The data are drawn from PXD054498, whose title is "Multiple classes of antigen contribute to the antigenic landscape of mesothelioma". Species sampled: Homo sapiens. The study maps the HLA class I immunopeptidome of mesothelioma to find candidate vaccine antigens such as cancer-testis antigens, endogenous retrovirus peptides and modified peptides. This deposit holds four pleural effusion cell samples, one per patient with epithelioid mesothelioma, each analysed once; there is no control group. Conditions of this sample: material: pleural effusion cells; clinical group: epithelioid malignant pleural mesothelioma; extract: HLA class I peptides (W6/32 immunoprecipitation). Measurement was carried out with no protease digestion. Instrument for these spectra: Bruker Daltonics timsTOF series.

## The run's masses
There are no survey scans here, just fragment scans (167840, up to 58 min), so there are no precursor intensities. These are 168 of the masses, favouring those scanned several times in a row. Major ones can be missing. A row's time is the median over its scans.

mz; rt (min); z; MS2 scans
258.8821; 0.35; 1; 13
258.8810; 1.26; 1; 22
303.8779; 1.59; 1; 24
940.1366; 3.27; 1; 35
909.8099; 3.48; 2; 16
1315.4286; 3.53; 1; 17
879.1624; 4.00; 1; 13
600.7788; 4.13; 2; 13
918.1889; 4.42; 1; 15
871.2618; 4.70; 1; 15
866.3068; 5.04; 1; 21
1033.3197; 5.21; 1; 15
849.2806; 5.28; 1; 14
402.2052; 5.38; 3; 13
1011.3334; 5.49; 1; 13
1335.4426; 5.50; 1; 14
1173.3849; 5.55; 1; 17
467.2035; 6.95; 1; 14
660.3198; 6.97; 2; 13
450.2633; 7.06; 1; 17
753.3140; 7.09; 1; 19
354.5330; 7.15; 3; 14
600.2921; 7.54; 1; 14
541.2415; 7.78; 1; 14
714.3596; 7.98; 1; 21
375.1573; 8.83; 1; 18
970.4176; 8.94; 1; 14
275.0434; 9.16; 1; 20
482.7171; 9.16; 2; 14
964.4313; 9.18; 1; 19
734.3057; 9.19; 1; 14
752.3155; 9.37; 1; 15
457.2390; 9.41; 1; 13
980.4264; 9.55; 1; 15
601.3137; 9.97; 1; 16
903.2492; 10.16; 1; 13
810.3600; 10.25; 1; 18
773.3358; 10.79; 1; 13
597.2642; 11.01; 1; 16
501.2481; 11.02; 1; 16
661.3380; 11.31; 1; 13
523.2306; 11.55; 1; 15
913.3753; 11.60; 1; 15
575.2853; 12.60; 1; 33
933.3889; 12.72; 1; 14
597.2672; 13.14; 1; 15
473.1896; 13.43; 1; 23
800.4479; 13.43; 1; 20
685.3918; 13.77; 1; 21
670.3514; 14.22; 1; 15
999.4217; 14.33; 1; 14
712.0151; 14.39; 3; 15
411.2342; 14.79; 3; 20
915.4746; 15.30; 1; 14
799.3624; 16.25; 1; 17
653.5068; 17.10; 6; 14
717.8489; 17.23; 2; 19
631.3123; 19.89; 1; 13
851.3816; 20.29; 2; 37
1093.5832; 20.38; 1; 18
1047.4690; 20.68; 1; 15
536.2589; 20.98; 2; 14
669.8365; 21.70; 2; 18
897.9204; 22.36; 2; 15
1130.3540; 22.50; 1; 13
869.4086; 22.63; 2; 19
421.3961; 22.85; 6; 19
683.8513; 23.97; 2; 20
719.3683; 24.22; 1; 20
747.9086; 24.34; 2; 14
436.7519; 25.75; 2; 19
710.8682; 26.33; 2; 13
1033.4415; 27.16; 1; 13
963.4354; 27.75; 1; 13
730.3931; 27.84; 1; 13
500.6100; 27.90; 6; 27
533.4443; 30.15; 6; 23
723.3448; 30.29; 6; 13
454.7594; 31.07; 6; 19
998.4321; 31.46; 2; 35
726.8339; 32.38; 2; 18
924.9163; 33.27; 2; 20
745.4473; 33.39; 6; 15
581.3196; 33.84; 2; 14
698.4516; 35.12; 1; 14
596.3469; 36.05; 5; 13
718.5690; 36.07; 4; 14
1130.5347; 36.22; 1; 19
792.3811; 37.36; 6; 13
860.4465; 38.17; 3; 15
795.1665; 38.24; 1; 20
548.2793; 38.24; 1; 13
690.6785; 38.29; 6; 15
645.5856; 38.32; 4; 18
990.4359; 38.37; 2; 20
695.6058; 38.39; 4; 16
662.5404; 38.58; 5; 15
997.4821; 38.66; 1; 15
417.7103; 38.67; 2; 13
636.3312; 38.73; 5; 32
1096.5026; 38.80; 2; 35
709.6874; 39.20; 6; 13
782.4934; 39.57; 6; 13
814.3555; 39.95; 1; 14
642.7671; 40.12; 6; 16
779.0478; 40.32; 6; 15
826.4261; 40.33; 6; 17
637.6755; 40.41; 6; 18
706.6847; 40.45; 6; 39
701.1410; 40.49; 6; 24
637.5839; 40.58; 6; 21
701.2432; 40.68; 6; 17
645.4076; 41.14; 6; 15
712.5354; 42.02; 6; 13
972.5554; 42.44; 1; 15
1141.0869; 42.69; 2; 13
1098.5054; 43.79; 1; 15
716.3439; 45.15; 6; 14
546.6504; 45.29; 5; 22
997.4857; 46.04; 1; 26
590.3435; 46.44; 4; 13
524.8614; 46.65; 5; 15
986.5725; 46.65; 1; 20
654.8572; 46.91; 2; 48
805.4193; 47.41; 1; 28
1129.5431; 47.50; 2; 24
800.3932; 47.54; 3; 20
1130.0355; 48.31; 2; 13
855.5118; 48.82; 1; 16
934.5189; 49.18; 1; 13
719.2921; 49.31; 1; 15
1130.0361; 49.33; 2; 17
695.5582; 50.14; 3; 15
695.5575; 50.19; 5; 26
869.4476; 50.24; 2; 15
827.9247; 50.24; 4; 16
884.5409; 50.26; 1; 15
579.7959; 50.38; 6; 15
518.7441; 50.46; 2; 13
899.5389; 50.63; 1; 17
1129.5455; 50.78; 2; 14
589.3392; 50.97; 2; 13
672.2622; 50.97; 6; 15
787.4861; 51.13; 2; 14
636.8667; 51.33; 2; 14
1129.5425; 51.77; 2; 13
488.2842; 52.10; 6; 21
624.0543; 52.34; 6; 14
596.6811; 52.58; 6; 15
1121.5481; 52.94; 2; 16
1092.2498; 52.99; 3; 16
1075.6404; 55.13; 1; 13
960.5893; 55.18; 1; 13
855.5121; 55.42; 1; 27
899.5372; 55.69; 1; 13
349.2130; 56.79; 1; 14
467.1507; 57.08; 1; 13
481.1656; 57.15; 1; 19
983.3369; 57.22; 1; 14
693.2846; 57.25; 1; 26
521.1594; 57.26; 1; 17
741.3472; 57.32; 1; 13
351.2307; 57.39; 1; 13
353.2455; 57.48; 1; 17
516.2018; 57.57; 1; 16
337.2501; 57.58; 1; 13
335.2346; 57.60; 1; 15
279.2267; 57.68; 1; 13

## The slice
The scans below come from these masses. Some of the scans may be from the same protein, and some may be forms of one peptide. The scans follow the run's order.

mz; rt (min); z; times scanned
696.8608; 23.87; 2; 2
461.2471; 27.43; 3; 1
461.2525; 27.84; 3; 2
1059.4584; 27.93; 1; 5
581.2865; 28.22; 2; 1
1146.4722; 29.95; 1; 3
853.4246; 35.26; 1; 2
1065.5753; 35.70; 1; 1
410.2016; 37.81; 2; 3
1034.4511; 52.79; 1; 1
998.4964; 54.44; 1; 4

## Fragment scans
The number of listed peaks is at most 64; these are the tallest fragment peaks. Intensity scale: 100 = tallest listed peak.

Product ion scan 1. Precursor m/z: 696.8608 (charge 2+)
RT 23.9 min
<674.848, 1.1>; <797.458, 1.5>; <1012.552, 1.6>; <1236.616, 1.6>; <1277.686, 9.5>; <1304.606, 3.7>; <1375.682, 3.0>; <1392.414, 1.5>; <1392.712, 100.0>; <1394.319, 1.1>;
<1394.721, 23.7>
Fragment annotation: {"y10+": 1277.686, "y6-NH3+": 797.458, "y8-NH3+": 1012.552, "prec+": 1392.712}
Possible identities:
1. DTFSQQILRER (low, 60%)
Protein: Importin-13 (IPO13, O94829), if the peptide is right

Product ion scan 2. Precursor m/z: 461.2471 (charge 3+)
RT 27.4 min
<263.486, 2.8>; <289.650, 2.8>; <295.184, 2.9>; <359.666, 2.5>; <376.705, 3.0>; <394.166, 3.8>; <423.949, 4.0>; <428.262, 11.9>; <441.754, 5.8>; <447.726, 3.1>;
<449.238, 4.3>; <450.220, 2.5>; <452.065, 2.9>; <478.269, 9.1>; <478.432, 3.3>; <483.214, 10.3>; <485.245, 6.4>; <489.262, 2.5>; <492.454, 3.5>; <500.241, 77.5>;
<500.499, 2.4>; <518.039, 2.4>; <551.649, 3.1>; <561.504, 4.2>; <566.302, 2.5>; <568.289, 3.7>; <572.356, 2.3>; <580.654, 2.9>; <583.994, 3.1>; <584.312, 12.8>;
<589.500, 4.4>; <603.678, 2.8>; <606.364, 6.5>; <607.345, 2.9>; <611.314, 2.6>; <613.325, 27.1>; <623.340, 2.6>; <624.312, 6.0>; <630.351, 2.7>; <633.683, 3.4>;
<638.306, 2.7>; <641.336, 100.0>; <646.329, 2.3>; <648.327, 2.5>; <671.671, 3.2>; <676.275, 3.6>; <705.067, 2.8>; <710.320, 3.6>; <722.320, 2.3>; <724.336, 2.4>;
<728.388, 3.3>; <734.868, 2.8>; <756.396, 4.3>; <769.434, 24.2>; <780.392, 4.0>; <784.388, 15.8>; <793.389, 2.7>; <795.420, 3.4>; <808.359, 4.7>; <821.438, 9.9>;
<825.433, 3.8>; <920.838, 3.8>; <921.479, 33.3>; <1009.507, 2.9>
Fragment annotation: {"y3+ +FRY": 485.245, "y4+ +V": 584.312, "y5+ +G": 641.336, "y6+ +K": 769.434, "y7++ +I": 441.754, "b4+": 500.241, "b5+ +I": 613.325, "y4-H2O+": 566.302, "y5-NH3+": 624.312, "y6-NH3++": 376.705, "b4-NH3+": 483.214}
Possible identities:
1. REVDIKGVFRY (high, 85%)
Protein: Sorbitol dehydrogenase (SORD, Q00796)

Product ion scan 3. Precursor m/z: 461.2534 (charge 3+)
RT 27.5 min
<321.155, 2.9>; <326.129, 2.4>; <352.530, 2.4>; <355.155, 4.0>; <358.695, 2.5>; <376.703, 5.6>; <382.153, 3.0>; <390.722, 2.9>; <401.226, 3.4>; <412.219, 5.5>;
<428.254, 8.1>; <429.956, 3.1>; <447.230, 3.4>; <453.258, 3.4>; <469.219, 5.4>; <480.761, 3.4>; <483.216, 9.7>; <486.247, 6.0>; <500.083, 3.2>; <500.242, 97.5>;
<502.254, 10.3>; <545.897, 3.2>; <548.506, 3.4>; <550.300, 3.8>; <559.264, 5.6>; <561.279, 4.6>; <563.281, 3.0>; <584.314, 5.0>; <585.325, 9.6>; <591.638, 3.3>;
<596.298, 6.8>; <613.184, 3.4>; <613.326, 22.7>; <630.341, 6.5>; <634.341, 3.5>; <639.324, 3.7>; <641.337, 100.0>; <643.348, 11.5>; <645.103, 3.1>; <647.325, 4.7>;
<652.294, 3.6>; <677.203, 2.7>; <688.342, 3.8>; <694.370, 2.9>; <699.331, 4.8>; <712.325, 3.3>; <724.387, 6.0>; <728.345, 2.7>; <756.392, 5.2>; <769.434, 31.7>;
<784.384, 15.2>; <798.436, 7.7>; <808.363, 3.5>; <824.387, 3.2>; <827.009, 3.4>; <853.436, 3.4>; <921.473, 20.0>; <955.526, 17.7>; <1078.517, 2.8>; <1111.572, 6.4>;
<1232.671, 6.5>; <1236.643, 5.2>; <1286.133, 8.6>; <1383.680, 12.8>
Same precursor as scan 2 and at about the same time. The peaks in common include scan 2's b4+, b5+, y4+, y5+ and y6+.
Fragment annotation: {"y4+": 584.314, "y5+ +G": 641.337, "y6+ +K": 769.434, "b4+": 500.242, "b5+ +I": 613.326, "b7+ +KG": 798.436, "y2-NH3+": 321.155, "y6-NH3++": 376.703, "b4-NH3+": 483.216, "b5-NH3+": 596.298, "b6-NH3+": 724.387, "b7-H2O++": 390.722, "a5+": 585.325}
Possible identities:
1. REVDIKGVFRY (high, 90%)
Protein: Sorbitol dehydrogenase (SORD, Q00796)

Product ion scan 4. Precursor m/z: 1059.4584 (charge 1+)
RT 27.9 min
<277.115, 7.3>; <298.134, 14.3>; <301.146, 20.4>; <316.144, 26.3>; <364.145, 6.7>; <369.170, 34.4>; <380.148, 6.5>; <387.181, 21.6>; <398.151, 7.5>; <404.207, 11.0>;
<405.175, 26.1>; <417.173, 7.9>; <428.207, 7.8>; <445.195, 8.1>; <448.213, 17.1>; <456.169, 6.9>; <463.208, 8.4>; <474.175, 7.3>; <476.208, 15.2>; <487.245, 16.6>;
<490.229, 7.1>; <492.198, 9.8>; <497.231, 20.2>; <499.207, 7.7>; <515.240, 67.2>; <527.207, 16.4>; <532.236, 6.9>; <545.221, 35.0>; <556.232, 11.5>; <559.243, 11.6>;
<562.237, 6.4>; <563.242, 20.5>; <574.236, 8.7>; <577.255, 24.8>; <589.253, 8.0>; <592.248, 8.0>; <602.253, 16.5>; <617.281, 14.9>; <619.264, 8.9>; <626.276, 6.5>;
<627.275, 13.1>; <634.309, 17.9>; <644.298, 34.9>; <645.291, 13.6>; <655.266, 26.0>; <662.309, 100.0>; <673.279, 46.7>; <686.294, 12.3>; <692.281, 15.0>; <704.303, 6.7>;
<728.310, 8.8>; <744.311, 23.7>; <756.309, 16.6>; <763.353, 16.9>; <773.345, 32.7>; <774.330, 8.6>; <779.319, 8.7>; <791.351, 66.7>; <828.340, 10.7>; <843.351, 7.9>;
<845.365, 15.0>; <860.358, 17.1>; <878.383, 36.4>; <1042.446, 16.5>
Fragment annotation: {"y3+ +ESY": 398.151, "y4+ +F": 545.221, "y5+ +Q": 673.279, "y6+ +A": 744.311, "y7+ +T": 845.365, "b3+ +DVT": 316.144, "b4+ +A": 387.181, "b5+ +Q": 515.240, "b6+ +F": 662.309, "b7+ +E": 791.351, "b8+ +S": 878.383, "y3-H2O+": 380.148, "y4-H2O+": 527.207, "y5-H2O+": 655.266, "y7-NH3+": 828.340, "b4-H2O+": 369.170, "b5-H2O+": 497.231, "b6-H2O+": 644.298, "b6-NH3+": 645.291, "b7-H2O+": 773.345, "b7-NH3+": 774.330, "b8-H2O+": 860.358, "a5+": 487.245, "a6+": 634.309, "a7+": 763.353, "prec-NH3+": 1042.446, "int(FE)": 277.115, "int(TAQ)": 301.146, "int(FES)": 364.145, "int(QFE)": 405.175, "int(TAQF)": 448.213, "int(AQFE)": 476.208, "int(QFES)": 492.198}
Possible identities:
1. DVTAQFESY (very high, 99%)
Protein: Hyaluronan mediated motility receptor (HMMR, O75330)

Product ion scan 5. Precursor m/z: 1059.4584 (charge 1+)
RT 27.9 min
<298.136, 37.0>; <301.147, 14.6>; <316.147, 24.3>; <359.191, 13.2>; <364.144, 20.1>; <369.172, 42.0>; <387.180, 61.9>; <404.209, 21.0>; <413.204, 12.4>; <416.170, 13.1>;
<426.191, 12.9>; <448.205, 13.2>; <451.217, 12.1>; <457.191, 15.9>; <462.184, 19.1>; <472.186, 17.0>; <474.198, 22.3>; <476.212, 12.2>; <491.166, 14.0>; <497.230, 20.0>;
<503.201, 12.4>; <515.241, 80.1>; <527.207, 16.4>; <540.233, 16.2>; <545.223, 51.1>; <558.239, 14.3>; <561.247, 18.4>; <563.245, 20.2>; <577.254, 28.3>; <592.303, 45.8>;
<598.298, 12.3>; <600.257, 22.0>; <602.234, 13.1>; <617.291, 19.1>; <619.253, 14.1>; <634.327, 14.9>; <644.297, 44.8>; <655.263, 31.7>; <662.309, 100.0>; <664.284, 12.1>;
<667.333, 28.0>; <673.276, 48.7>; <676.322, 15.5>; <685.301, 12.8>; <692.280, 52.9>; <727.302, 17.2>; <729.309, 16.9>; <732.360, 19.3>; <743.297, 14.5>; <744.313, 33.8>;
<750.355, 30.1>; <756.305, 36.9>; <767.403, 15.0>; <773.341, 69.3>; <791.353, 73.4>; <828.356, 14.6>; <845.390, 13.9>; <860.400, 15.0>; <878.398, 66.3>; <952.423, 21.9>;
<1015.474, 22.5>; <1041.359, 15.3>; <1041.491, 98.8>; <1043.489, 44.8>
Same precursor as scan 4 and at about the same time. The peaks in common include that scan's b3+, b4+, b5+, b6+, b7+, y4+, y5+ and y6+.
Fragment annotation: {"y4+": 545.223, "y5+ +Q": 673.276, "y6+ +A": 744.313, "b3+ +DVT": 316.147, "b4+ +A": 387.180, "b5+ +Q": 515.241, "b6+ +F": 662.309, "b7+ +E": 791.353, "y4-H2O+": 527.207, "y5-H2O+": 655.263, "b4-H2O+": 369.172, "b5-H2O+": 497.230, "b6-H2O+": 644.297, "b7-H2O+": 773.341, "a4+": 359.191, "int(TAQ)": 301.147, "int(FES)": 364.144, "int(AQFE)": 476.212}
Possible identities:
1. DVTAQFESY (very high, 99%)
Protein: Hyaluronan mediated motility receptor (HMMR, O75330)

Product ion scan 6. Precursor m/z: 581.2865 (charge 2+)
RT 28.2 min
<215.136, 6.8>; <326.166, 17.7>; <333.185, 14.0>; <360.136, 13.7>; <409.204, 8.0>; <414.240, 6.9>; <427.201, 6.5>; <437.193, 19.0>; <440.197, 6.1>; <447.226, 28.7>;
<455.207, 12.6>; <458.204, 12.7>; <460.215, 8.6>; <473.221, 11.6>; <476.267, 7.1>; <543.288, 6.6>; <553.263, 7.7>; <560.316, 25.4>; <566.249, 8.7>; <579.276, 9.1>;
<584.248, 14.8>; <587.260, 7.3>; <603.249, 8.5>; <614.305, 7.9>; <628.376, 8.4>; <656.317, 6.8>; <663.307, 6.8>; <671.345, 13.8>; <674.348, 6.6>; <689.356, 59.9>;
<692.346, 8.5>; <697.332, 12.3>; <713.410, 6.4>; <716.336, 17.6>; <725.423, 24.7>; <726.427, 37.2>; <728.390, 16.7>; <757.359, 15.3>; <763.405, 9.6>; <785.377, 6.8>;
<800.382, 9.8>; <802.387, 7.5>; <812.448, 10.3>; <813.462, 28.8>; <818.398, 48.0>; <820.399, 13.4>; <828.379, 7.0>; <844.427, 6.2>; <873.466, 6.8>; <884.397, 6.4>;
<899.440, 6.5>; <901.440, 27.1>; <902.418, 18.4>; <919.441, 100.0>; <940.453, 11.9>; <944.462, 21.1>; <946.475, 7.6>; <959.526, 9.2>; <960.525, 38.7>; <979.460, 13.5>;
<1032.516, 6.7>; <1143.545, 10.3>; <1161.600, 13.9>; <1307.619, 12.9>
Fragment annotation: {"y2+ +KW": 333.185, "y3+ +N": 447.226, "y4+ +I": 560.316, "y5+ +E": 689.356, "y6+ +E": 818.398, "y7+ +T": 919.441, "y7++": 460.215, "y8+ +L": 1032.516, "b4+": 473.221, "y4-NH3+": 543.288, "y5-H2O+": 671.345, "y6-H2O+": 800.382, "y7-H2O+": 901.440, "y7-NH3+": 902.418, "b3-H2O+": 326.166, "b4-H2O+": 455.207, "b5-H2O+": 584.248, "b6-H2O+": 697.332, "b8-NH3+": 940.453, "a2+": 215.136, "int(TEE)": 360.136}
Possible identities:
1. ELTEEINKW (very high, 99%)
Protein: Hyaluronan mediated motility receptor (HMMR, O75330)
Probable co-eluting peptide: TVFSPTLPAAR/2 at m/z 580.32, with y4+ 414.240, y6+ 628.376, y7+ 725.423, y8+ 812.448, y9+ 959.526

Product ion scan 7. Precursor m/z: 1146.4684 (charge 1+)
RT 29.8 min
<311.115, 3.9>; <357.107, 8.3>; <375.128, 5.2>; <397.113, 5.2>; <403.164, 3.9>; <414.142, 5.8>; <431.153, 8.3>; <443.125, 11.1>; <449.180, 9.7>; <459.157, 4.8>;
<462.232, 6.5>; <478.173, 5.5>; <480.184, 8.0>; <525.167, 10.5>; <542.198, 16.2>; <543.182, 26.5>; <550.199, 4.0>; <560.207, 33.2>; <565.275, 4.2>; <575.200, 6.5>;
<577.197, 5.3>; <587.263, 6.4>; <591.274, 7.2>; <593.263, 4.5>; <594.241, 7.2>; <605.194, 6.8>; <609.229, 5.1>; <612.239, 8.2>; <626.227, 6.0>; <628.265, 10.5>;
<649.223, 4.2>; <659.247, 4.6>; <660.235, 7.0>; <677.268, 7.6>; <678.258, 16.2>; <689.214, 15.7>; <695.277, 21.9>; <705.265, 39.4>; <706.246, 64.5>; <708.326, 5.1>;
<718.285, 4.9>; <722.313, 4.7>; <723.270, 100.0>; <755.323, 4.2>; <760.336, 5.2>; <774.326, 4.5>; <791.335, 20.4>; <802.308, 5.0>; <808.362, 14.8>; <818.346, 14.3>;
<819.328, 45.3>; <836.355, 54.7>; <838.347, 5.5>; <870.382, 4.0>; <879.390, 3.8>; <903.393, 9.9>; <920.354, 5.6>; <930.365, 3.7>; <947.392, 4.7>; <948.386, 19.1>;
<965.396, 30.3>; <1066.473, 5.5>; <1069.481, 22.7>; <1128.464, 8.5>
Fragment annotation: {"y2+ +EY": 311.115, "y4+ +YI": 587.263, "y7+ +MGQ": 903.393, "b3+ +ENM": 375.128, "b5+ +GQ": 560.207, "b6+ +Y": 723.270, "b7+ +I": 836.355, "b8+ +E": 965.396, "y6-NH3+": 755.323, "b4-H2O+": 414.142, "b5-H2O+": 542.198, "b5-NH3+": 543.182, "b6-H2O+": 705.265, "b6-NH3+": 706.246, "b7-H2O+": 818.346, "b7-NH3+": 819.328, "b8-H2O+": 947.392, "b8-NH3+": 948.386, "a6+": 695.277, "a7+": 808.362, "prec-H2O+": 1128.464, "int(GQYI)": 462.232, "int(MGQY)": 480.184}
Possible identities:
1. ENMGQYIEY (very high, 99%)
Protein: 15-hydroxyprostaglandin dehydrogenase [NAD(+)] (HPGD, P15428)

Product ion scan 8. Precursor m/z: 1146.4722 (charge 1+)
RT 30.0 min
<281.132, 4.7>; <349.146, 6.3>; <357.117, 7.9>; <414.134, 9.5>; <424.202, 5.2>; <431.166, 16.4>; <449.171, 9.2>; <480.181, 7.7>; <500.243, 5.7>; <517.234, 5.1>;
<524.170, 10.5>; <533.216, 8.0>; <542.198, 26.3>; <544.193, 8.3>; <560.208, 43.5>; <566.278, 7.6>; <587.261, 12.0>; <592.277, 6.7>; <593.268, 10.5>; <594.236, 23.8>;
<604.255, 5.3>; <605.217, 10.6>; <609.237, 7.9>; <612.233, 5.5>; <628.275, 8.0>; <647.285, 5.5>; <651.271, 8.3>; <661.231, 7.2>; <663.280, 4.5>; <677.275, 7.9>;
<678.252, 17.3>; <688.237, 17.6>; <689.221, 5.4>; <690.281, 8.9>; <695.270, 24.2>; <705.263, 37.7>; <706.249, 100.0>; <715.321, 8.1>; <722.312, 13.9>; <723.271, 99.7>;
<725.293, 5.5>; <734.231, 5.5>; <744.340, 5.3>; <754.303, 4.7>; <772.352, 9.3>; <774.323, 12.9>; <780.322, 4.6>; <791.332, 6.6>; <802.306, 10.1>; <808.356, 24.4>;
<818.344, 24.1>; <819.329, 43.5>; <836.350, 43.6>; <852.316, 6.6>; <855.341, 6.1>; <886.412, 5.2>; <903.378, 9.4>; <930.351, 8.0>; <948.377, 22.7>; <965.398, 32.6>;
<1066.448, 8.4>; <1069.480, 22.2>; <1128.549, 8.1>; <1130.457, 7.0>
The same precursor as scan 7 and at about the same time. Recurring here: that scan's b5+, b6+, b7+, b8+, y4+ and y7+.
Fragment annotation: {"y3+ +IEY": 424.202, "y4+ +Y": 587.261, "y5+ +Q": 715.321, "y6+ +G": 772.352, "y7+ +M": 903.378, "b5+": 560.208, "b6+ +Y": 723.271, "b7+ +I": 836.350, "b8+ +E": 965.398, "b4-H2O+": 414.134, "b5-H2O+": 542.198, "b6-H2O+": 705.263, "b6-NH3+": 706.249, "b7-H2O+": 818.344, "b7-NH3+": 819.329, "b8-NH3+": 948.377, "a6+": 695.270, "a7+": 808.356, "int(GQY)": 349.146, "int(NMGQ)": 431.166, "int(MGQY)": 480.181}
Possible identities:
1. ENMGQYIEY (very high, 99%)
Protein: 15-hydroxyprostaglandin dehydrogenase [NAD(+)] (HPGD, P15428)

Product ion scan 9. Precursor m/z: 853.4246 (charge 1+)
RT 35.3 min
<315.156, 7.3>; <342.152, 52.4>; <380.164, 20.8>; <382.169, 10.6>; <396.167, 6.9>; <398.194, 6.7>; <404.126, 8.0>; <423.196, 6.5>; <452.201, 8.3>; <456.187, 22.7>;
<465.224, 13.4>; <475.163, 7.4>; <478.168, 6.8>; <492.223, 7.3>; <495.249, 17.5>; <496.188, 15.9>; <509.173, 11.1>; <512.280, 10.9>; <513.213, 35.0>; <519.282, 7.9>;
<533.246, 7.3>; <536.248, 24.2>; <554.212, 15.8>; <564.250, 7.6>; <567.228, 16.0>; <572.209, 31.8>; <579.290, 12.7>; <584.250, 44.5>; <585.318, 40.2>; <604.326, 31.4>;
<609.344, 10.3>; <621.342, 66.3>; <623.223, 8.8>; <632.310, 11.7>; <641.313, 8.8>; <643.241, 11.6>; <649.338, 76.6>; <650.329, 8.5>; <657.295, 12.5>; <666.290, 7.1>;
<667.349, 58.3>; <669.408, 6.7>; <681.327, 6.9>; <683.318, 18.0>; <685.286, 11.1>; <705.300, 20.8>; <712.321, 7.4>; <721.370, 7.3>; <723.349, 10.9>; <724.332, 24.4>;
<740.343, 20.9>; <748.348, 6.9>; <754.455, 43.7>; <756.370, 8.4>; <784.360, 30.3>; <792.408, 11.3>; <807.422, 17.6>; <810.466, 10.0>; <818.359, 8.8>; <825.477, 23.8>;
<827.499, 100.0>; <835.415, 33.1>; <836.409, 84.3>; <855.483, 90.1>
Fragment annotation: {"y2+ +HW": 342.152, "y3+ +N": 456.187, "y4+ +G": 513.213, "y5+ +A": 584.250, "y6+ +V": 683.318, "y7+ +G": 740.343, "b6+": 512.280, "b7+ +H": 649.338, "y4-NH3+": 496.188, "y5-NH3+": 567.228, "y6-NH3+": 666.290, "b6-NH3+": 495.249, "b7-NH3+": 632.310, "a7+": 621.342, "prec-H2O+": 835.415, "prec-NH3+": 836.409, "int(AGNH)": 380.164}
Possible identities:
1. IGVAGNHW (very high, 99%)
Protein: Alpha-(1,6)-fucosyltransferase (FUT8, Q9BYC5)

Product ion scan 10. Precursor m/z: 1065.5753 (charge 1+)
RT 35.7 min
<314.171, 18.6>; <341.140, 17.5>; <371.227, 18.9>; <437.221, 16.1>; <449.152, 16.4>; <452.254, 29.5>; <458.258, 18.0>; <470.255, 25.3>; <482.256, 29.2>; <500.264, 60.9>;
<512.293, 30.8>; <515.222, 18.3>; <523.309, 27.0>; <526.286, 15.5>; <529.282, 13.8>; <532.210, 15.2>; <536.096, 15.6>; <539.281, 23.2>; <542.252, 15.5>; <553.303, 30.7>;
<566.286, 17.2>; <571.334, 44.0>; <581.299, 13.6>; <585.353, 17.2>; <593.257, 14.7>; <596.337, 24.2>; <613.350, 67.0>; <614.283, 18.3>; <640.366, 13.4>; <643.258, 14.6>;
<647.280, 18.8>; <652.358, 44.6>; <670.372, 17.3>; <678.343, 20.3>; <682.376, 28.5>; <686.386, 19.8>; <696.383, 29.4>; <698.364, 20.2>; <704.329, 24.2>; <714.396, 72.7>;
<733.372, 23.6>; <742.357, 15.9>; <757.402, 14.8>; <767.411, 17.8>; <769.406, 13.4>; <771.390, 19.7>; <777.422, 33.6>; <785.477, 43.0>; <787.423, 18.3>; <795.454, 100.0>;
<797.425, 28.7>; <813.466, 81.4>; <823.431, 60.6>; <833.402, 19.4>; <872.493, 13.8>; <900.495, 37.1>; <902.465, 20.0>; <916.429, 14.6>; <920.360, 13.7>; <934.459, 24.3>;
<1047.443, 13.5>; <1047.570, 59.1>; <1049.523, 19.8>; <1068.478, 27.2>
Fragment annotation: {"b3+ +EIK": 371.227, "b4+ +E": 500.264, "b5+ +I": 613.350, "b6+ +T": 714.396, "b7+ +V": 813.466, "b8+ +S": 900.495, "b4-H2O+": 482.256, "b6-H2O+": 696.383, "b7-H2O+": 795.454, "a5+": 585.353, "a7+": 785.477, "a8+": 872.493, "prec-H2O+": 1047.570}
Possible identities:
1. EIKEITVSF (very high, 99%)
Protein: Hyaluronan mediated motility receptor (HMMR, O75330)

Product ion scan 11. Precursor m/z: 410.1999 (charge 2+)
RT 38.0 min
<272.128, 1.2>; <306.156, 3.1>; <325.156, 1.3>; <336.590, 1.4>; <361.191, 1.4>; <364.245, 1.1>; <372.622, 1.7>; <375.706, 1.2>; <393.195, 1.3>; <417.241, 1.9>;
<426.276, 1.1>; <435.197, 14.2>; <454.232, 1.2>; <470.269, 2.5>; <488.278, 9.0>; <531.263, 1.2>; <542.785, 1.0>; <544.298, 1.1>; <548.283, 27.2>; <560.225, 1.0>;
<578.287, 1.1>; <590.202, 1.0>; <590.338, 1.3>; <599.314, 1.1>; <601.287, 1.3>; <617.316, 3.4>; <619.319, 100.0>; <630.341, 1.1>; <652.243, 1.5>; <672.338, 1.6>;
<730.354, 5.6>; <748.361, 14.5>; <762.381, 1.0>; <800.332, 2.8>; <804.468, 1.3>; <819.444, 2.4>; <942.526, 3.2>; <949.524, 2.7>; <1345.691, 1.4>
Fragment annotation: {"y2+ +RM": 306.156, "y3+ +E": 435.197, "y4+ +L": 548.283, "y5+ +A": 619.319, "y6+ +E": 748.361, "b3+ +AEA": 272.128, "y4-NH3+": 531.263, "y6-H2O+": 730.354, "int(ALER)": 470.269}
Possible identities:
1. AEALERM (high, 85%)

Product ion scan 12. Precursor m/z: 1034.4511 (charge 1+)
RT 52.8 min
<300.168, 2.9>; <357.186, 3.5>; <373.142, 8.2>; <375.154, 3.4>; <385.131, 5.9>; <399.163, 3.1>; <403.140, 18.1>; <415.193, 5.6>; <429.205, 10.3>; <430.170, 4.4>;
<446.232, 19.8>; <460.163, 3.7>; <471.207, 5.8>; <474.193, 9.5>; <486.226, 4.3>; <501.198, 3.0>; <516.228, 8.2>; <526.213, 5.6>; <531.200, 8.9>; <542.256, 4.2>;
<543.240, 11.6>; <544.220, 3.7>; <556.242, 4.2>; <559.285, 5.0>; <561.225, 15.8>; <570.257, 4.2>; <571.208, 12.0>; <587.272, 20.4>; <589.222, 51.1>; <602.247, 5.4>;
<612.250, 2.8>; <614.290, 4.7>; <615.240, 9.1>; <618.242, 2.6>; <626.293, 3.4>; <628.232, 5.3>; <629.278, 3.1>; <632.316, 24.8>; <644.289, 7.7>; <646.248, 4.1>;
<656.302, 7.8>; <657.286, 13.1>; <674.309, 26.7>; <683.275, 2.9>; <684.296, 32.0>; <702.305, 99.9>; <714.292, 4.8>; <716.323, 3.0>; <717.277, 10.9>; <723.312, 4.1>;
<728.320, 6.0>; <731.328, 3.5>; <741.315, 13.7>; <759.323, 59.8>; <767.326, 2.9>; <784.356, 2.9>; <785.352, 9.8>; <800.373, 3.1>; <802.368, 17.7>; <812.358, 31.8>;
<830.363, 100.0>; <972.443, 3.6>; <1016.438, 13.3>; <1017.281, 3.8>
Fragment annotation: {"y4+": 446.232, "y5+ +W": 632.316, "b4+": 403.140, "b5+ +W": 589.222, "b6+ +L": 702.305, "b7+ +G": 759.323, "b8+ +A": 830.363, "y7-H2O+": 800.373, "b4-H2O+": 385.131, "b5-H2O+": 571.208, "b6-H2O+": 684.296, "b7-H2O+": 741.315, "b8-H2O+": 812.358, "a4+": 375.154, "a5+": 561.225, "a6+": 674.309, "a7+": 731.328, "a8+": 802.368, "prec-H2O+": 1016.438, "int(WL)": 300.168, "int(WLG)": 357.186, "int(GEW)": 373.142, "int(EWL)": 429.205, "int(TGEW)": 474.193, "int(GEWL)": 486.226}
Possible identities:
1. DTGEWLGAW (very high, 99%)
Protein: NHL repeat-containing protein 3 (NHLRC3, Q5JS37)

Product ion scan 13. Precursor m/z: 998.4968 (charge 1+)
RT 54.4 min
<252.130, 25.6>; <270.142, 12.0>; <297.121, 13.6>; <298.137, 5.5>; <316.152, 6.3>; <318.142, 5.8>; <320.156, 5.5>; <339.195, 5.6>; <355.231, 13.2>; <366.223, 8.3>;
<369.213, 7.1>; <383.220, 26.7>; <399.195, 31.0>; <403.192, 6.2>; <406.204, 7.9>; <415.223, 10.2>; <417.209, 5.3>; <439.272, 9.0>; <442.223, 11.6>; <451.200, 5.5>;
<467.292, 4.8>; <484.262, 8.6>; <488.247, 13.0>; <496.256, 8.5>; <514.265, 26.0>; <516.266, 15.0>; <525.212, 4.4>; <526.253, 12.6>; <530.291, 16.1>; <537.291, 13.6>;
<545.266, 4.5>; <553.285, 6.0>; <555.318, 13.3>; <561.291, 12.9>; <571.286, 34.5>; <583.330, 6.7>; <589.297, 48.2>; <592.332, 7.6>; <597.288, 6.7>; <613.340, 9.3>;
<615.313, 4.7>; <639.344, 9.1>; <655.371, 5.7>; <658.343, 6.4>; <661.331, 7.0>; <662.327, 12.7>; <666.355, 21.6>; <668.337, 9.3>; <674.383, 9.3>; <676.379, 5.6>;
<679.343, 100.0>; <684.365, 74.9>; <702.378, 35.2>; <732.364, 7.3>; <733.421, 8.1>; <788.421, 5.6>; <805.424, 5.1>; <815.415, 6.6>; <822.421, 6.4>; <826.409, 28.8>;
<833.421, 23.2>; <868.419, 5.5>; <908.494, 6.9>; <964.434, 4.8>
Fragment annotation: {"y2+ +MF": 297.121, "y6+": 679.343, "y7+ +F": 826.409, "b3+ +TAF": 320.156, "b4+ +P": 417.209, "b5+ +A": 488.247, "b6+ +T": 589.297, "b7+ +I": 702.378, "b8+ +M": 833.421, "y6-H2O+": 661.331, "b4-H2O+": 399.195, "b6-H2O+": 571.286, "b7-H2O+": 684.365, "b8-H2O+": 815.415, "a6+": 561.291, "a7+": 674.383, "a8+": 805.424, "int(PAT-H2O)": 252.130, "int(PAT)": 270.142, "int(PATI)": 383.220, "int(PATIM)": 514.265}
Possible identities:
1. TAFPATIMF (very high, 99%)
Protein: Ankyrin repeat and SOCS box protein 2 (ASB2, Q96Q27)

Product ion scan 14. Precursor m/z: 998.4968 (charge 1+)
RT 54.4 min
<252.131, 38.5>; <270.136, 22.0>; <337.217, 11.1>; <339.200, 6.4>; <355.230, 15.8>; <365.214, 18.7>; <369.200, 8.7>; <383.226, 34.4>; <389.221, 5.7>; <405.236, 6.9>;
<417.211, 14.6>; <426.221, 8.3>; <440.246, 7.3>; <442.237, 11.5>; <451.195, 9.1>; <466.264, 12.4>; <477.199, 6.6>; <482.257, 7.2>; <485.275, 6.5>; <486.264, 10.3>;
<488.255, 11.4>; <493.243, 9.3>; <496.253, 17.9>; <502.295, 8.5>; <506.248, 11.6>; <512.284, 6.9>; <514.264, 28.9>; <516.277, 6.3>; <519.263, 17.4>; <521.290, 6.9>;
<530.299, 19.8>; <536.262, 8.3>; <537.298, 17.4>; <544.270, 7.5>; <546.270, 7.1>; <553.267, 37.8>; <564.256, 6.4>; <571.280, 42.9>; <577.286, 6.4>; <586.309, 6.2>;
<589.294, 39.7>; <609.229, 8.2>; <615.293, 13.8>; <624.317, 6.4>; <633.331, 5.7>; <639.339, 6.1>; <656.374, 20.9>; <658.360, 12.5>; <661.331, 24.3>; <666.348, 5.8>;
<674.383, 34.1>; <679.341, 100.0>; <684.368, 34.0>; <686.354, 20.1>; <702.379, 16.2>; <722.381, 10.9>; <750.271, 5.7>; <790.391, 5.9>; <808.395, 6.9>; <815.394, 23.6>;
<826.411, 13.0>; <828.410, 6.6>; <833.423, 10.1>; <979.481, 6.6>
Same precursor as scan 13 and at about the same time. Recurring here: scan 13's b4+, b6+, b7+, b8+, y6+ and y7+.
Fragment annotation: {"y6+": 679.341, "y7+ +F": 826.411, "b4+": 417.211, "b6+ +AT": 589.294, "b7+ +I": 702.379, "b8+ +M": 833.423, "y4-H2O+": 493.243, "y6-H2O+": 661.331, "y7-H2O+": 808.395, "b6-H2O+": 571.280, "b7-H2O+": 684.368, "a4+": 389.221, "a7+": 674.383, "int(PATI)": 383.226, "int(PATIM)": 514.264}
Possible identities:
1. TAFPATIMF (very high, 99%)
Protein: Ankyrin repeat and SOCS box protein 2 (ASB2, Q96Q27)

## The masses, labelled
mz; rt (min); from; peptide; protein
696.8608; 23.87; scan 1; DTFSQQILRER (uncertain); IPO13, if the peptide is right
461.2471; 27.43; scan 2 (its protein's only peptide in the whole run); REVDIKGVFRY; SORD (rests on one peptide)
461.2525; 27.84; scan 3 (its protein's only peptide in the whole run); REVDIKGVFRY; SORD (rests on one peptide)
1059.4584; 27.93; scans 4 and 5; DVTAQFESY; HMMR
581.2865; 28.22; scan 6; ELTEEINKW; HMMR
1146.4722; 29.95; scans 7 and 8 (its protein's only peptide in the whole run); ENMGQYIEY; HPGD (rests on one peptide)
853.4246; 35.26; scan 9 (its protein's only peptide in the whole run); IGVAGNHW; FUT8 (rests on one peptide)
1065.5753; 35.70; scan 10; EIKEITVSF; HMMR
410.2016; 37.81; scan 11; AEALERM; -
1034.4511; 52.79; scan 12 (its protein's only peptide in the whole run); DTGEWLGAW; NHLRC3 (rests on one peptide)
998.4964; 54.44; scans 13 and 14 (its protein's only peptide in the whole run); TAFPATIMF; ASB2 (rests on one peptide)

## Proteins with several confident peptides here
- Scans 4, 5, 6 and 10: 3 peptides of Hyaluronan mediated motility receptor (HMMR, O75330). These scans cover residues 454-462, 525-533 and 571-579 of its 724 residues.